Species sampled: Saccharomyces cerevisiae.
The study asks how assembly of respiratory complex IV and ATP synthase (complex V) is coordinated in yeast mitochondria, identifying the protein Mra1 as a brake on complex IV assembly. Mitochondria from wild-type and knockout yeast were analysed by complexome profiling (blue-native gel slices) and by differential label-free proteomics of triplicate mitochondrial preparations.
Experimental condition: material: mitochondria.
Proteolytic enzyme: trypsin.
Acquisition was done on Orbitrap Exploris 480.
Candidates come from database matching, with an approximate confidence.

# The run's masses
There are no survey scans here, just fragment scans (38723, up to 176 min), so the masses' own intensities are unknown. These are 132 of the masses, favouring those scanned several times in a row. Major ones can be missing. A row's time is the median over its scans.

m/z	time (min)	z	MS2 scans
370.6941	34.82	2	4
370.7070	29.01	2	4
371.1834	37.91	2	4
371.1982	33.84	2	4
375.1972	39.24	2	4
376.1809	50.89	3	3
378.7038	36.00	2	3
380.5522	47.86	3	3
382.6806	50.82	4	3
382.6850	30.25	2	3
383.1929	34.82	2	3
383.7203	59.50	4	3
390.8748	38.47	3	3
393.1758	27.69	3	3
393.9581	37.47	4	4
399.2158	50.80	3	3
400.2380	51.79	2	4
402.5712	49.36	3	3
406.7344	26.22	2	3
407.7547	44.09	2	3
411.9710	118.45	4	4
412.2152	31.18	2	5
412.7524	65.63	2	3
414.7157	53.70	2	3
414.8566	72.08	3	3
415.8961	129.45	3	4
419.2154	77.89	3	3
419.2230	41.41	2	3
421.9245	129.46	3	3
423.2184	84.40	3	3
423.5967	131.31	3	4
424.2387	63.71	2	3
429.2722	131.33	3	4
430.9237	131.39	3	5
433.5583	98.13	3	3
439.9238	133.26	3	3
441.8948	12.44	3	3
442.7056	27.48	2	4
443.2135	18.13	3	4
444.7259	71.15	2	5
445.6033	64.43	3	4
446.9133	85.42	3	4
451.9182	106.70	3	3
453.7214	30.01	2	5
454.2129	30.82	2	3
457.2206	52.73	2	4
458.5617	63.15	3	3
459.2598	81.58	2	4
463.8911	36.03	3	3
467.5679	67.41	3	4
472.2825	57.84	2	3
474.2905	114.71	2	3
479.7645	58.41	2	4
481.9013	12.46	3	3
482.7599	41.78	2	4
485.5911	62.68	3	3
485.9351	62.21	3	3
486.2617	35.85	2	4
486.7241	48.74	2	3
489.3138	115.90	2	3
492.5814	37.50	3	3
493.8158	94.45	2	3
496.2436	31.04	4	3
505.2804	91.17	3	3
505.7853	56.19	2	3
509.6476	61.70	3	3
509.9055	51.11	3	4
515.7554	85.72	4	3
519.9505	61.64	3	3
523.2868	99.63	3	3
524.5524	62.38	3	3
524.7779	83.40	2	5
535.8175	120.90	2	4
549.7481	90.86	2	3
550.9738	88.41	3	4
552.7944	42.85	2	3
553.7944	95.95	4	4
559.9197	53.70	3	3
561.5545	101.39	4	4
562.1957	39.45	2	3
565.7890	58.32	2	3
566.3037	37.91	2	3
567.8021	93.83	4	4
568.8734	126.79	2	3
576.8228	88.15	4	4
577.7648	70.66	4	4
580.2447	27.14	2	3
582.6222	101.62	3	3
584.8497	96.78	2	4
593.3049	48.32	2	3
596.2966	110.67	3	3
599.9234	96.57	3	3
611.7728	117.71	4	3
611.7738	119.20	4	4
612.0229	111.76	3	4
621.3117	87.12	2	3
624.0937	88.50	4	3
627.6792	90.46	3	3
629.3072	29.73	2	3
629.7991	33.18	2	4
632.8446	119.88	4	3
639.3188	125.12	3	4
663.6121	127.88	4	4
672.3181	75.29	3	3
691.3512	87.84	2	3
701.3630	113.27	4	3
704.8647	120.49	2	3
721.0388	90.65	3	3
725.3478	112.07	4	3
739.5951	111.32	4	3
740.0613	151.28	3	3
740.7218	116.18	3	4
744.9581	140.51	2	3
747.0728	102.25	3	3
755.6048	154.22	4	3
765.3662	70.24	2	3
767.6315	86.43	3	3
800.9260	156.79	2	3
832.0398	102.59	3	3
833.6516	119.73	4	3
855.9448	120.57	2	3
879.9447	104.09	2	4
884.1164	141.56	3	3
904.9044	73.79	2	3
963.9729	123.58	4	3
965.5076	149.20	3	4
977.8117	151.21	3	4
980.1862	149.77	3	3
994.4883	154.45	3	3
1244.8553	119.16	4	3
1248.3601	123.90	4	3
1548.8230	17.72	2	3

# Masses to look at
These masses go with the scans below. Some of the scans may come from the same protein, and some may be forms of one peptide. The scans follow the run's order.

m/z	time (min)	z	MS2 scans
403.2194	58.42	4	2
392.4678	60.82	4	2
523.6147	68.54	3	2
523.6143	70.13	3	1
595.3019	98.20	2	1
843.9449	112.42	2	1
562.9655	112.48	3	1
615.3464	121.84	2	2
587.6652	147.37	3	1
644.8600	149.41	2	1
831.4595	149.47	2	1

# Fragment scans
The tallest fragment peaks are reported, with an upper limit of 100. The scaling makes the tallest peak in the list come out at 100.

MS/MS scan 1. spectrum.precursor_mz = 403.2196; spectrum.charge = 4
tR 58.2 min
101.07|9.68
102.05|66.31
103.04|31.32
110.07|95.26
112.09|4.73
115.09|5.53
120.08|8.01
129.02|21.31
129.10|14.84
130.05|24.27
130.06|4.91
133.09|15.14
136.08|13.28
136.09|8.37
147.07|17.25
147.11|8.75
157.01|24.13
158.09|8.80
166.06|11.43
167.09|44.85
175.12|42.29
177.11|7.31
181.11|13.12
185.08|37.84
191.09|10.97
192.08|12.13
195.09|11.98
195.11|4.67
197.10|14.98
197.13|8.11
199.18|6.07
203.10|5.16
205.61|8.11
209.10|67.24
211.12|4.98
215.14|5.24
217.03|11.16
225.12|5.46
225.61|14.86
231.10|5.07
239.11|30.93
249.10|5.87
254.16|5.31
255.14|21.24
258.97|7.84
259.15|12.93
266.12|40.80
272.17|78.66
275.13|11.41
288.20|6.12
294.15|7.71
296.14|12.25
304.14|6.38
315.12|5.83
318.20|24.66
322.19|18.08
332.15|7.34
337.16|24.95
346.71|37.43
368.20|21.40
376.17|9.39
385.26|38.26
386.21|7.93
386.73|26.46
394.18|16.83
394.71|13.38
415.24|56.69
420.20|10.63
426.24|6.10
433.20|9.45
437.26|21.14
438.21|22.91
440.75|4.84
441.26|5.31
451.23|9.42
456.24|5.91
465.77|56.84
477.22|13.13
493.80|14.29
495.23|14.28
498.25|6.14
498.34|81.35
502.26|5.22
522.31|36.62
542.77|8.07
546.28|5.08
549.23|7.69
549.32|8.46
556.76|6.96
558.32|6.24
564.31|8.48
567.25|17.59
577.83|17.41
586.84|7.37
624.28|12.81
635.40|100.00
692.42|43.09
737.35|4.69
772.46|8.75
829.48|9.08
Fragment assignments: [(175.12, "y1"), (272.17, "y2"), (385.26, "y3"), (498.34, "y4"), (635.40, "y5"), (318.20, "y5^2"), (772.46, "y6"), (386.73, "y6^2"), (437.26, "y7^2"), (493.80, "y8^2"), (558.32, "y9^2"), (266.12, "b2"), (394.18, "b3"), (495.23, "b4"), (624.28, "b5"), (737.35, "b6"), (556.76, "b9^2"), (158.09, "y1-NH3"), (254.16, "y2-H2O"), (255.14, "y2-NH3"), (376.17, "b3-H2O"), (477.22, "b4-H2O"), (239.11, "b4-H2O^2"), (101.07, "immonium Q"), (102.05, "immonium E"), (110.07, "immonium H"), (112.09, "immonium R-NH3")]
First choice: AH(cam)QTELTHHLLPR
Probability correct: 0.30
Alternative assignments: AHQTELTHH(cam)LLPR (confidence 0.20); AHQTELTH(cam)HLLPR (confidence 0.15)
Protein: Cytochrome b-c1 complex subunit 7, mitochondrial (QCR7, P00128), if the peptide is right

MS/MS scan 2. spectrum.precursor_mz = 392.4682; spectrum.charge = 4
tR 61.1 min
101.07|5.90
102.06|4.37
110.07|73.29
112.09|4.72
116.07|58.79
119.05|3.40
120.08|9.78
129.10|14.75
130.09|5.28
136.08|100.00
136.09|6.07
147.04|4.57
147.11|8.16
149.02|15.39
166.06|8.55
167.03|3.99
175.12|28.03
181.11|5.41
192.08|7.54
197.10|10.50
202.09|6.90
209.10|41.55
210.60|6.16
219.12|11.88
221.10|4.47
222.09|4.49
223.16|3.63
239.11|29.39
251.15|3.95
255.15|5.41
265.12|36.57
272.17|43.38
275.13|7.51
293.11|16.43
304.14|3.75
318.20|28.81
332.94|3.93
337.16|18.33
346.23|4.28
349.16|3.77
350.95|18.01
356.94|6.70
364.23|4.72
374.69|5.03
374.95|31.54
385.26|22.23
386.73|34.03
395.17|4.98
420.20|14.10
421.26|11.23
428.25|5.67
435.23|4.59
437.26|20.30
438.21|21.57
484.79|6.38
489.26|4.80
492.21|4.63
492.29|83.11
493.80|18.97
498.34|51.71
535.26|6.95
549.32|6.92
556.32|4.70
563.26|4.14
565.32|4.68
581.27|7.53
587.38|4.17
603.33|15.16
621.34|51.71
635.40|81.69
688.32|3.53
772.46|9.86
Fragment assignments: [(175.12, "y1"), (272.17, "y2"), (385.26, "y3"), (498.34, "y4"), (635.40, "y5"), (318.20, "y5^2"), (772.46, "y6"), (386.73, "y6^2"), (437.26, "y7^2"), (493.80, "y8^2"), (565.32, "y9^2"), (209.10, "b2"), (337.16, "b3"), (438.21, "b4"), (581.27, "b5"), (535.26, "b9^2"), (255.15, "y2-NH3"), (428.25, "y7-H2O^2"), (484.79, "y8-H2O^2"), (556.32, "y9-H2O^2"), (420.20, "b4-H2O"), (210.60, "b4-H2O^2"), (563.26, "b5-H2O"), (181.11, "a2"), (221.10, "internal TH-H2O"), (223.16, "internal HL-CO"), (239.11, "internal TH"), (251.15, "internal HL"), (275.13, "internal HH"), (364.23, "internal HLL"), (101.07, "immonium Q"), (110.07, "immonium H"), (112.09, "immonium R-NH3")]
First choice: AHQTE(me)LTHHLLPR
Probability correct: 0.90
Protein: Cytochrome b-c1 complex subunit 7, mitochondrial (QCR7, P00128)

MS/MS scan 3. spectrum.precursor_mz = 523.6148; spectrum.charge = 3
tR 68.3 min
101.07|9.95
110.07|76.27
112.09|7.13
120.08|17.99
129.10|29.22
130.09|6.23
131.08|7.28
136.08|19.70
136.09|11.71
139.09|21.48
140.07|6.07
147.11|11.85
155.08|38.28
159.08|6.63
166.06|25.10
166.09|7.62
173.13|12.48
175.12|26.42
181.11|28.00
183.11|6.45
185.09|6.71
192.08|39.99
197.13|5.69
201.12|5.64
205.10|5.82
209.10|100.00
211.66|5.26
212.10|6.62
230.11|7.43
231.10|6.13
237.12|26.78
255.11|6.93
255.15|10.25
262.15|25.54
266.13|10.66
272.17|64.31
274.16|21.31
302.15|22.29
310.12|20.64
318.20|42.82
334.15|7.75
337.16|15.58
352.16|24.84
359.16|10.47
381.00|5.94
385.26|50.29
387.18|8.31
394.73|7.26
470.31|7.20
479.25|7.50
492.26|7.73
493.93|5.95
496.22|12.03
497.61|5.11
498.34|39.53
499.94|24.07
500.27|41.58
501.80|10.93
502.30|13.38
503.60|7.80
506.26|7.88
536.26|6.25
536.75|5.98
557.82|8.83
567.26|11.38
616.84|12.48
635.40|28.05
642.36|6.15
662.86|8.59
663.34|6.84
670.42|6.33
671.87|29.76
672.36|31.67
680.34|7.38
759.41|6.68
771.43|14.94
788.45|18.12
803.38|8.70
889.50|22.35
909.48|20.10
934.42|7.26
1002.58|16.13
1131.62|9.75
Against scan 2, the neutral mass is about 1.98 Da heavier. The peaks in common include scan 2's b2, b3, y1, y2, y3, y4, y5 and y5^2. Moved by the same mass, divided by the ion's charge: that scan's b9^2 to 536.26.
Fragment assignments: [(175.12, "y1"), (272.17, "y2"), (385.26, "y3"), (498.34, "y4"), (635.40, "y5"), (318.20, "y5^2"), (788.45, "y6"), (394.73, "y6^2"), (889.50, "y7"), (1002.58, "y8"), (501.80, "y8^2"), (1131.62, "y9"), (616.84, "y10^2"), (499.94, "y12^3"), (209.10, "b2"), (337.16, "b3"), (567.26, "b5"), (680.34, "b6"), (934.42, "b8"), (536.26, "b9^2"), (255.15, "y2-NH3"), (771.43, "y6-NH3"), (671.87, "y11-H2O^2"), (672.36, "y11-NH3^2"), (181.11, "a2"), (231.10, "internal TE"), (255.11, "internal TH(ox)"), (266.13, "internal HQ"), (496.22, "internal HQTE"), (101.07, "immonium Q"), (110.07, "immonium H"), (112.09, "immonium R-NH3"), (500.27, "y12^3 M+1"), (502.30, "y8^2 M+1")]
First choice: AHQTELTH(ox)HLLPR
Probability correct: 0.90
Protein: Cytochrome b-c1 complex subunit 7, mitochondrial (QCR7, P00128)

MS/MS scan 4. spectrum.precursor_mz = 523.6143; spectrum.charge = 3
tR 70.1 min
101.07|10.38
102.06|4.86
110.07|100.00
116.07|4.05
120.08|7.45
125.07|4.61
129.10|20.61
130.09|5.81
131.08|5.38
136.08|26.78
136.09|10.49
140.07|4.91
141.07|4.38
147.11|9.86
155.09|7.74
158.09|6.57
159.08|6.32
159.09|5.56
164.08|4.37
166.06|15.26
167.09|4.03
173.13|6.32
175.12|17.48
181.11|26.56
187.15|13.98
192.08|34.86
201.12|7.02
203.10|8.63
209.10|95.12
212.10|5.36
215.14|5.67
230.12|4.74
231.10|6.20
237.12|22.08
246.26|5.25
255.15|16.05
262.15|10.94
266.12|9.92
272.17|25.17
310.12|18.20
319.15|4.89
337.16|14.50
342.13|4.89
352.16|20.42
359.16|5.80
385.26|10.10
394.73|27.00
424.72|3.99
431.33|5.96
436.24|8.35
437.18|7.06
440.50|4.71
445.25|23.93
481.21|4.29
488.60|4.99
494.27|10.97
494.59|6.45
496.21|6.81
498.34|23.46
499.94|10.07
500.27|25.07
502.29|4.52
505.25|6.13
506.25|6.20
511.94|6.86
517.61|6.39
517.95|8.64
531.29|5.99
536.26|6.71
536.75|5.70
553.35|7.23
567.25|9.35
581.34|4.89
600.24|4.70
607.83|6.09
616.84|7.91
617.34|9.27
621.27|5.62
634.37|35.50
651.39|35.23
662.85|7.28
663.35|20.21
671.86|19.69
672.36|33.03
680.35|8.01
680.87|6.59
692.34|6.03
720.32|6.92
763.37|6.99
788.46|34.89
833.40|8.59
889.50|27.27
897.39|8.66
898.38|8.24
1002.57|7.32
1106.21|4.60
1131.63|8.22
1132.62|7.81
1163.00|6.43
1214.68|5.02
Same precursor as scan 3, but 2 min later. A modification may sit on another residue here, which would move the fragments between the two sites. Shared peaks include that scan's y4, y6, y6^2, y7, y8, y9, y10^2 and y12^3.
Fragment assignments: [(175.12, "y1"), (272.17, "y2"), (385.26, "y3"), (498.34, "y4"), (651.39, "y5"), (788.46, "y6"), (394.73, "y6^2"), (889.50, "y7"), (445.25, "y7^2"), (1002.57, "y8"), (1131.63, "y9"), (616.84, "y10^2"), (680.87, "y11^2"), (499.94, "y12^3"), (209.10, "b2"), (337.16, "b3"), (567.25, "b5"), (680.35, "b6"), (536.26, "b9^2"), (158.09, "y1-NH3"), (255.15, "y2-NH3"), (634.37, "y5-NH3"), (436.24, "y7-H2O^2"), (1214.68, "y10-H2O"), (607.83, "y10-H2O^2"), (671.86, "y11-H2O^2"), (672.36, "y11-NH3^2"), (319.15, "b3-H2O"), (763.37, "b7-H2O"), (181.11, "a2"), (517.61, "p-H2O^3"), (517.95, "p-NH3^3"), (187.15, "internal LT-CO"), (203.10, "internal TE-CO"), (212.10, "internal QT-H2O"), (215.14, "internal LT"), (230.12, "internal QT"), (231.10, "internal TE"), (266.12, "internal HQ"), (359.16, "internal QTE"), (496.21, "internal HQTE"), (101.07, "immonium Q"), (102.06, "immonium E"), (110.07, "immonium H"), (617.34, "y10^2 M+1")]
First choice: AHQTELTHH(ox)LLPR
Probability correct: 0.90
Protein: Cytochrome b-c1 complex subunit 7, mitochondrial (QCR7, P00128)

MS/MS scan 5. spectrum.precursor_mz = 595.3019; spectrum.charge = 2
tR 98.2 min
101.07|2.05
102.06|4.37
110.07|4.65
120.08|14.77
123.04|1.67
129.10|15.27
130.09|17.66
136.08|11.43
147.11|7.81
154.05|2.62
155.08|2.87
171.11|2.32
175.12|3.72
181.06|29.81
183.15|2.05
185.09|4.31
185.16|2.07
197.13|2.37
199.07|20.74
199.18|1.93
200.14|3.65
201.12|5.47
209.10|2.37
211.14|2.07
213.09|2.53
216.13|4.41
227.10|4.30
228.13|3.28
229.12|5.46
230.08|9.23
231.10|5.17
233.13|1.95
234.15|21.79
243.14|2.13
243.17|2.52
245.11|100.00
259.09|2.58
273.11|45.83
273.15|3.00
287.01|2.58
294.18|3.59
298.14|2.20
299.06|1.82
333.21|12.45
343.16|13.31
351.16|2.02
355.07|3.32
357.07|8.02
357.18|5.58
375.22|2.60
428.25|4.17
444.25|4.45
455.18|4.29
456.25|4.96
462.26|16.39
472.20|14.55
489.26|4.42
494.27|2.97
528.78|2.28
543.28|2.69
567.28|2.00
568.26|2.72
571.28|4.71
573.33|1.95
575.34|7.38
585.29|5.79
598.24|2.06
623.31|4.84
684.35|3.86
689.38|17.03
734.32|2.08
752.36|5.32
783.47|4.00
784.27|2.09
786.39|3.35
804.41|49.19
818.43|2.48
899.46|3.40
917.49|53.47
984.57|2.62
Fragment assignments: none made
First choice: no confident match

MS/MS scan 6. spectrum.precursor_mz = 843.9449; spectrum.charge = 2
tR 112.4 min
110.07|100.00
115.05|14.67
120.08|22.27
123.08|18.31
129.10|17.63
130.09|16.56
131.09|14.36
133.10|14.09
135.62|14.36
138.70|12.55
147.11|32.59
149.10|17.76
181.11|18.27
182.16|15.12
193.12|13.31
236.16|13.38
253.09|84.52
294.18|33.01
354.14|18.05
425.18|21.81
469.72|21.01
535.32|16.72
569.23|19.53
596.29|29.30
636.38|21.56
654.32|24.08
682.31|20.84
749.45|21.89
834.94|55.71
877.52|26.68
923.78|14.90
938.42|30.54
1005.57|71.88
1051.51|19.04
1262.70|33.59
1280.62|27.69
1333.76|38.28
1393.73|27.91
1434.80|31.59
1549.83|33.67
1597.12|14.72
Fragment assignments: [(147.11, "y1"), (294.18, "y2"), (535.32, "y5"), (636.38, "y6"), (749.45, "y7"), (877.52, "y9"), (1005.57, "y11"), (1262.70, "y14"), (1333.76, "y15"), (1434.80, "y16"), (1549.83, "y17"), (253.09, "b2"), (354.14, "b3"), (425.18, "b4"), (569.23, "b6"), (682.31, "b7"), (938.42, "b11"), (469.72, "b11^2"), (1051.51, "b12"), (1280.62, "b15"), (1393.73, "b16"), (129.10, "y1-H2O"), (130.09, "y1-NH3"), (596.29, "b14-H2O^2"), (834.94, "p-H2O^2"), (110.07, "immonium H"), (120.08, "immonium F")]
First choice: HDTAGSIGAGALTGALFK
Probability correct: 0.99
Protein: Mitochondrial import inner membrane translocase subunit TIM23 (TIM23, P32897)

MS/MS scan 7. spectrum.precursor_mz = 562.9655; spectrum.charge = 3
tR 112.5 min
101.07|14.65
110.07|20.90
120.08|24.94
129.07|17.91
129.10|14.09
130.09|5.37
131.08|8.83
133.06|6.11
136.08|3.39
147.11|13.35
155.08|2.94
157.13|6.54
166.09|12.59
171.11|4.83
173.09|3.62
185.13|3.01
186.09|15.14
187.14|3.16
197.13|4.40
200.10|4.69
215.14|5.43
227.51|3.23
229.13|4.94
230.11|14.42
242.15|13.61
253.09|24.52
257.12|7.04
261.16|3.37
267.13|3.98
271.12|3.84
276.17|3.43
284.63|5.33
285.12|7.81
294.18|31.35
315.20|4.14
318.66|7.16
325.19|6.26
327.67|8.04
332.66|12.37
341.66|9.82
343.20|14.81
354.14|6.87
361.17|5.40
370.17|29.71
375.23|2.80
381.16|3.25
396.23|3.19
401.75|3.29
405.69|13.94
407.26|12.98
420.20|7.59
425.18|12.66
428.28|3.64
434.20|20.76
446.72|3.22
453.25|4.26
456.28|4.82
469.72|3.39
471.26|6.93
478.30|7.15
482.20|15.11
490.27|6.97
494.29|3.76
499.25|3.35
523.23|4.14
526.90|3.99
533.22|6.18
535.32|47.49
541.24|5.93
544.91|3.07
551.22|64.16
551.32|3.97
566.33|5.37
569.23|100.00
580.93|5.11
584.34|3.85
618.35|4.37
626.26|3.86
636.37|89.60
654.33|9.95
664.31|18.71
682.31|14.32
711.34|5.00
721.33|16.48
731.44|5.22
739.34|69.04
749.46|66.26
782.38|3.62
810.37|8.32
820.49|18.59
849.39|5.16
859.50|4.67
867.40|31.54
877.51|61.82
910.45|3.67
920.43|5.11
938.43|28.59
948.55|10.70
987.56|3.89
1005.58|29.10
The same neutral mass as scan 6, at another charge and at about the same time. The peaks in common include scan 6's b11^2, y1, y2, y5, y6, y7, y9 and y11.
Fragment assignments: [(147.11, "y1"), (294.18, "y2"), (407.26, "y3"), (478.30, "y4"), (535.32, "y5"), (636.37, "y6"), (749.46, "y7"), (375.23, "y7^2"), (820.49, "y8"), (877.51, "y9"), (948.55, "y10"), (1005.58, "y11"), (253.09, "b2"), (354.14, "b3"), (425.18, "b4"), (482.20, "b5"), (569.23, "b6"), (285.12, "b6^2"), (682.31, "b7"), (341.66, "b7^2"), (739.34, "b8"), (370.17, "b8^2"), (810.37, "b9"), (405.69, "b9^2"), (867.40, "b10"), (434.20, "b10^2"), (938.43, "b11"), (469.72, "b11^2"), (129.10, "y1-H2O"), (130.09, "y1-NH3"), (276.17, "y2-H2O"), (731.44, "y7-H2O"), (401.75, "y8-H2O^2"), (859.50, "y9-H2O"), (987.56, "y11-H2O"), (494.29, "y11-H2O^2"), (551.32, "y12-NH3^2"), (551.22, "b6-H2O"), (664.31, "b7-H2O"), (332.66, "b7-H2O^2"), (721.33, "b8-H2O"), (361.17, "b8-H2O^2"), (849.39, "b10-H2O"), (920.43, "b11-H2O"), (541.24, "a6"), (711.34, "a8"), (782.38, "a9"), (101.07, "internal AG-CO"), (129.07, "internal AG"), (155.08, "internal TA-H2O"), (157.13, "internal AL-CO"), (171.11, "internal IG"), (173.09, "internal TA"), (185.13, "internal AL"), (186.09, "internal GAG"), (187.14, "internal LT-CO"), (197.13, "internal LT-H2O"), (200.10, "internal AGA"), (215.14, "internal LT"), (230.11, "internal TAG"), (242.15, "internal IGA"), (257.12, "internal GAGA"), (261.16, "internal LF"), (343.20, "internal GALT"), (110.07, "immonium H"), (120.08, "immonium F")]
First choice: HDTAGSIGAGALTGALFK
Probability correct: 0.99
Protein: Mitochondrial import inner membrane translocase subunit TIM23 (TIM23, P32897)

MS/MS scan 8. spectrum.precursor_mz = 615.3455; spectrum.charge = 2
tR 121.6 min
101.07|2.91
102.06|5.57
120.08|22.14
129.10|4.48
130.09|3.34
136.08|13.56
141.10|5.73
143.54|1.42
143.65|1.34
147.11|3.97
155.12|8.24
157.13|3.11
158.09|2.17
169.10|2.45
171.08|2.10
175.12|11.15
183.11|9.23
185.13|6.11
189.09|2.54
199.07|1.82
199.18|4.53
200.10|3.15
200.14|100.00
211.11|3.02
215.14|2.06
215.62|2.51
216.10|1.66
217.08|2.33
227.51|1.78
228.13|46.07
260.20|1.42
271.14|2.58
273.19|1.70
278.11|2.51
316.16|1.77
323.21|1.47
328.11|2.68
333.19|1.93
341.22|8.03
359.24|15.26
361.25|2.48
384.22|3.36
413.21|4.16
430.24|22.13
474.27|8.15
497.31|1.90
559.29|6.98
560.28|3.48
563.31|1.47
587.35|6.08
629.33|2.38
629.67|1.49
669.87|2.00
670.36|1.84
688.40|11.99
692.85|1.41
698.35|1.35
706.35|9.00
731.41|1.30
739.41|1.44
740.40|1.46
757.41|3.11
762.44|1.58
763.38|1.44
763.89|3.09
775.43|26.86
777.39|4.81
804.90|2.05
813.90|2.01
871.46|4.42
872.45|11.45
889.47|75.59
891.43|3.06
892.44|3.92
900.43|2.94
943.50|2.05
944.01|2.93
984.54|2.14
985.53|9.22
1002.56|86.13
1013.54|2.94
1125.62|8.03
Fragment assignments: [(175.12, "y1"), (359.24, "y3"), (474.27, "y4"), (587.35, "y5"), (688.40, "y6"), (775.43, "y7"), (889.47, "y8"), (1002.56, "y9"), (228.13, "b2"), (341.22, "b3"), (158.09, "y1-NH3"), (872.45, "y8-NH3"), (984.54, "y9-H2O"), (985.53, "y9-NH3"), (211.11, "b2-NH3"), (323.21, "b3-H2O"), (200.14, "a2"), (157.13, "internal AL-CO"), (171.08, "internal ST-H2O"), (185.13, "internal AL"), (189.09, "internal ST"), (215.14, "internal TI")]
First choice: NIINSTIDALR
Probability correct: 0.99
Protein: Mitochondrial import inner membrane translocase subunit TIM23 (TIM23, P32897)

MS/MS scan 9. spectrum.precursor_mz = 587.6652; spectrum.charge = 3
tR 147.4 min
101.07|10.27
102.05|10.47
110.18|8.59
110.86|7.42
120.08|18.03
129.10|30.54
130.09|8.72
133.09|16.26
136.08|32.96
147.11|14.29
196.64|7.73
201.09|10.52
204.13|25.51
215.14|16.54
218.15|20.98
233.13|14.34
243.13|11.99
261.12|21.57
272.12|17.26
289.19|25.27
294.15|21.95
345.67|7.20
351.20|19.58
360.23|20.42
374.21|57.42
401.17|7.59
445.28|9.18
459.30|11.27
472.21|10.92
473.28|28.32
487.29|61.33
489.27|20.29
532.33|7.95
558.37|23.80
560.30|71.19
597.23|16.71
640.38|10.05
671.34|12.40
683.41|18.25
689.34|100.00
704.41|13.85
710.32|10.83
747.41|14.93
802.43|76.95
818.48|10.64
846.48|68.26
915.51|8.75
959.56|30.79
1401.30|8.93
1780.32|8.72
Fragment assignments: [(147.11, "y1"), (218.15, "y2"), (289.19, "y3"), (360.23, "y4"), (489.27, "y5"), (560.30, "y6"), (689.34, "y7"), (802.43, "y8"), (915.51, "y9"), (473.28, "b4"), (683.41, "b6"), (846.48, "b7"), (959.56, "b8"), (129.10, "y1-H2O"), (130.09, "y1-NH3"), (671.34, "y7-H2O"), (445.28, "a4"), (818.48, "a7"), (201.09, "internal EA"), (233.13, "internal PY-CO"), (243.13, "internal LE"), (261.12, "internal PY"), (272.12, "internal AEA"), (374.21, "internal PYL"), (401.17, "internal EAEA"), (487.29, "internal PYLL"), (747.41, "internal PYLLPY"), (102.05, "immonium E"), (136.08, "immonium Y")]
First choice: VPYLLPYILEAEAAAK
Probability correct: 0.99
Protein: Cytochrome b-c1 complex subunit 7, mitochondrial (QCR7, P00128)

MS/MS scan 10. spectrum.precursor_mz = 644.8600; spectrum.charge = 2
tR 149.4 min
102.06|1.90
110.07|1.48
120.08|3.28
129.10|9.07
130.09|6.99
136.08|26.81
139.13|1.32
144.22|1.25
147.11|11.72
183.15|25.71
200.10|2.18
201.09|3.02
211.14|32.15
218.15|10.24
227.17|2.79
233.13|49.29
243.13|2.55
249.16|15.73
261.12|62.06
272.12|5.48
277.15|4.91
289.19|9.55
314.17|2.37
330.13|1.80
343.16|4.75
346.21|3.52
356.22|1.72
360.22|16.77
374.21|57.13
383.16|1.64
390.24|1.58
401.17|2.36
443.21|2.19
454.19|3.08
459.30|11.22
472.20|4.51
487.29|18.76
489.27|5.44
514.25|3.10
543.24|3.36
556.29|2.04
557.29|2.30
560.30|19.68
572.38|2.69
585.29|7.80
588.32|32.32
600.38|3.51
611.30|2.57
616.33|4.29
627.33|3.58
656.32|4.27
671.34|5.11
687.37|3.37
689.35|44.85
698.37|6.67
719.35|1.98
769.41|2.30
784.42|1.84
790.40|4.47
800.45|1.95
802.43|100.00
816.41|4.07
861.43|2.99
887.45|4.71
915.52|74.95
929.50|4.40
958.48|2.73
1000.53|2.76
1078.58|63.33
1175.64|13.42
Against scan 9, the neutral mass is about 472.27 Da lighter. Recurring here: that scan's y2, y3, y4, y5, y6, y7, y8 and y9. Shifted by that mass: scan 9's b6 to 211.14 (b2 here), b7 to 374.21 (b3 here), b8 to 487.29 (b4 here).
Fragment assignments: [(147.11, "y1"), (218.15, "y2"), (289.19, "y3"), (360.22, "y4"), (489.27, "y5"), (560.30, "y6"), (689.35, "y7"), (802.43, "y8"), (915.52, "y9"), (1078.58, "y10"), (1175.64, "y11"), (588.32, "y11^2"), (211.14, "b2"), (374.21, "b3"), (487.29, "b4"), (600.38, "b5"), (800.45, "b7"), (929.50, "b8"), (1000.53, "b9"), (129.10, "y1-H2O"), (130.09, "y1-NH3"), (671.34, "y7-H2O"), (784.42, "y8-H2O"), (183.15, "a2"), (346.21, "a3"), (459.30, "a4"), (572.38, "a5"), (201.09, "internal EA"), (227.17, "internal IL"), (233.13, "internal PY-CO"), (243.13, "internal LE"), (249.16, "internal YI-CO"), (261.12, "internal PY"), (272.12, "internal AEA"), (277.15, "internal YI"), (314.17, "internal LEA"), (330.13, "internal EAE"), (343.16, "internal AEAA"), (356.22, "internal ILE"), (390.24, "internal YIL"), (401.17, "internal EAEA"), (443.21, "internal LEAE"), (616.33, "internal PYILE"), (687.37, "internal PYILEA"), (102.06, "immonium E"), (136.08, "immonium Y")]
First choice: LPYILEAEAAAK
Probability correct: 0.99
Protein: Cytochrome b-c1 complex subunit 7, mitochondrial (QCR7, P00128)

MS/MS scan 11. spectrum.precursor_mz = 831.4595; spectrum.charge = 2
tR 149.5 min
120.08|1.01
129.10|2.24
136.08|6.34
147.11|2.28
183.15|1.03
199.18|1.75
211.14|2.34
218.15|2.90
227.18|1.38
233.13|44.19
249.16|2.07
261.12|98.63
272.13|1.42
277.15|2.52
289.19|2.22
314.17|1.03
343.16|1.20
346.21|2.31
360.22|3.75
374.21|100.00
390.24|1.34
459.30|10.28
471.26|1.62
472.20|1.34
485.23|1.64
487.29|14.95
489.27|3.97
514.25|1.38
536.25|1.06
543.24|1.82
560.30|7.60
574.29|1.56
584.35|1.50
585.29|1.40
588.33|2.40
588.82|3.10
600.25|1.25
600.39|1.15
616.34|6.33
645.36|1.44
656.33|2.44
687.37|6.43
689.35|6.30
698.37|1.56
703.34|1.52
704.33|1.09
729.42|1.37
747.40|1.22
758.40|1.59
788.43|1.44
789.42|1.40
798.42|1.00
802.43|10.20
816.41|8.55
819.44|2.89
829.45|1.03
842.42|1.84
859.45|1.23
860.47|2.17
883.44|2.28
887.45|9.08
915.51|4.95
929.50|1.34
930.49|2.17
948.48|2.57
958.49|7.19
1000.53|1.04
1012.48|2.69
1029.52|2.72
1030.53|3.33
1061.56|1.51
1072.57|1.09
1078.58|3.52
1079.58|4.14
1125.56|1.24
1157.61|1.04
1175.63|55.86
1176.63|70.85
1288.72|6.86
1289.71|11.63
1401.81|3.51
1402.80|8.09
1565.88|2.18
Compared with scan 9, this peptide measures about 99.07 Da lighter. The peaks in common include that scan's y2, y3, y4, y5, y6, y7, y8 and y9. Moved by the same mass: that scan's b4 to 374.21 (b3 here), b6 to 584.35 (b5 here), b7 to 747.40 (b6 here).
Fragment assignments: [(147.11, "y1"), (218.15, "y2"), (289.19, "y3"), (360.22, "y4"), (489.27, "y5"), (560.30, "y6"), (689.35, "y7"), (802.43, "y8"), (915.51, "y9"), (1078.58, "y10"), (1175.63, "y11"), (588.33, "y11^2"), (1288.72, "y12"), (1401.81, "y13"), (261.12, "b2"), (374.21, "b3"), (487.29, "b4"), (584.35, "b5"), (747.40, "b6"), (129.10, "y1-H2O"), (471.26, "y5-H2O"), (1061.56, "y10-NH3"), (1157.61, "y11-H2O"), (233.13, "a2"), (346.21, "a3"), (459.30, "a4"), (183.15, "internal LP-CO"), (199.18, "internal LL-CO"), (211.14, "internal LP"), (227.18, "internal LL"), (249.16, "internal YL-CO"), (272.13, "internal AEA"), (277.15, "internal YL"), (314.17, "internal LEA"), (343.16, "internal AEAA"), (390.24, "internal YLL"), (616.34, "internal PYILE"), (687.37, "internal PYILEA"), (136.08, "immonium Y"), (1079.58, "y10 M+1"), (1176.63, "y11 M+1")]
First choice: PYLLPYILEAEAAAK
Probability correct: 0.99
Protein: Cytochrome b-c1 complex subunit 7, mitochondrial (QCR7, P00128)

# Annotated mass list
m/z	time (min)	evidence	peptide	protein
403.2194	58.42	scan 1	AH(cam)QTELTHHLLPR (only a guess)	QCR7, if the peptide is right
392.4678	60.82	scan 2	AHQTE(me)LTHHLLPR	QCR7
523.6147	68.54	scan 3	AHQTELTH(ox)HLLPR	QCR7
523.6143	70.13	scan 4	AHQTELTHH(ox)LLPR	QCR7
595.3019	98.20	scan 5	unassigned	-
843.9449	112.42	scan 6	HDTAGSIGAGALTGALFK	TIM23
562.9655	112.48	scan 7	HDTAGSIGAGALTGALFK	TIM23
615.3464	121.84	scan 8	NIINSTIDALR	TIM23
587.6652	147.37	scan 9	VPYLLPYILEAEAAAK	QCR7
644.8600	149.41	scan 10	LPYILEAEAAAK	QCR7
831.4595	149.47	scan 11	PYLLPYILEAEAAAK	QCR7

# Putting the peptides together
- Scans 2, 3, 4, 9, 10 and 11: 4 peptides of Cytochrome b-c1 complex subunit 7, mitochondrial (QCR7, P00128). These scans cover residues 78-90 and 100-115 of its 127 residues. Scan 1 may belong here too.
- Scans 6, 7 and 8: 2 peptides of Mitochondrial import inner membrane translocase subunit TIM23 (TIM23, P32897). These scans cover residues 160-170 and 173-190 of its 222 residues.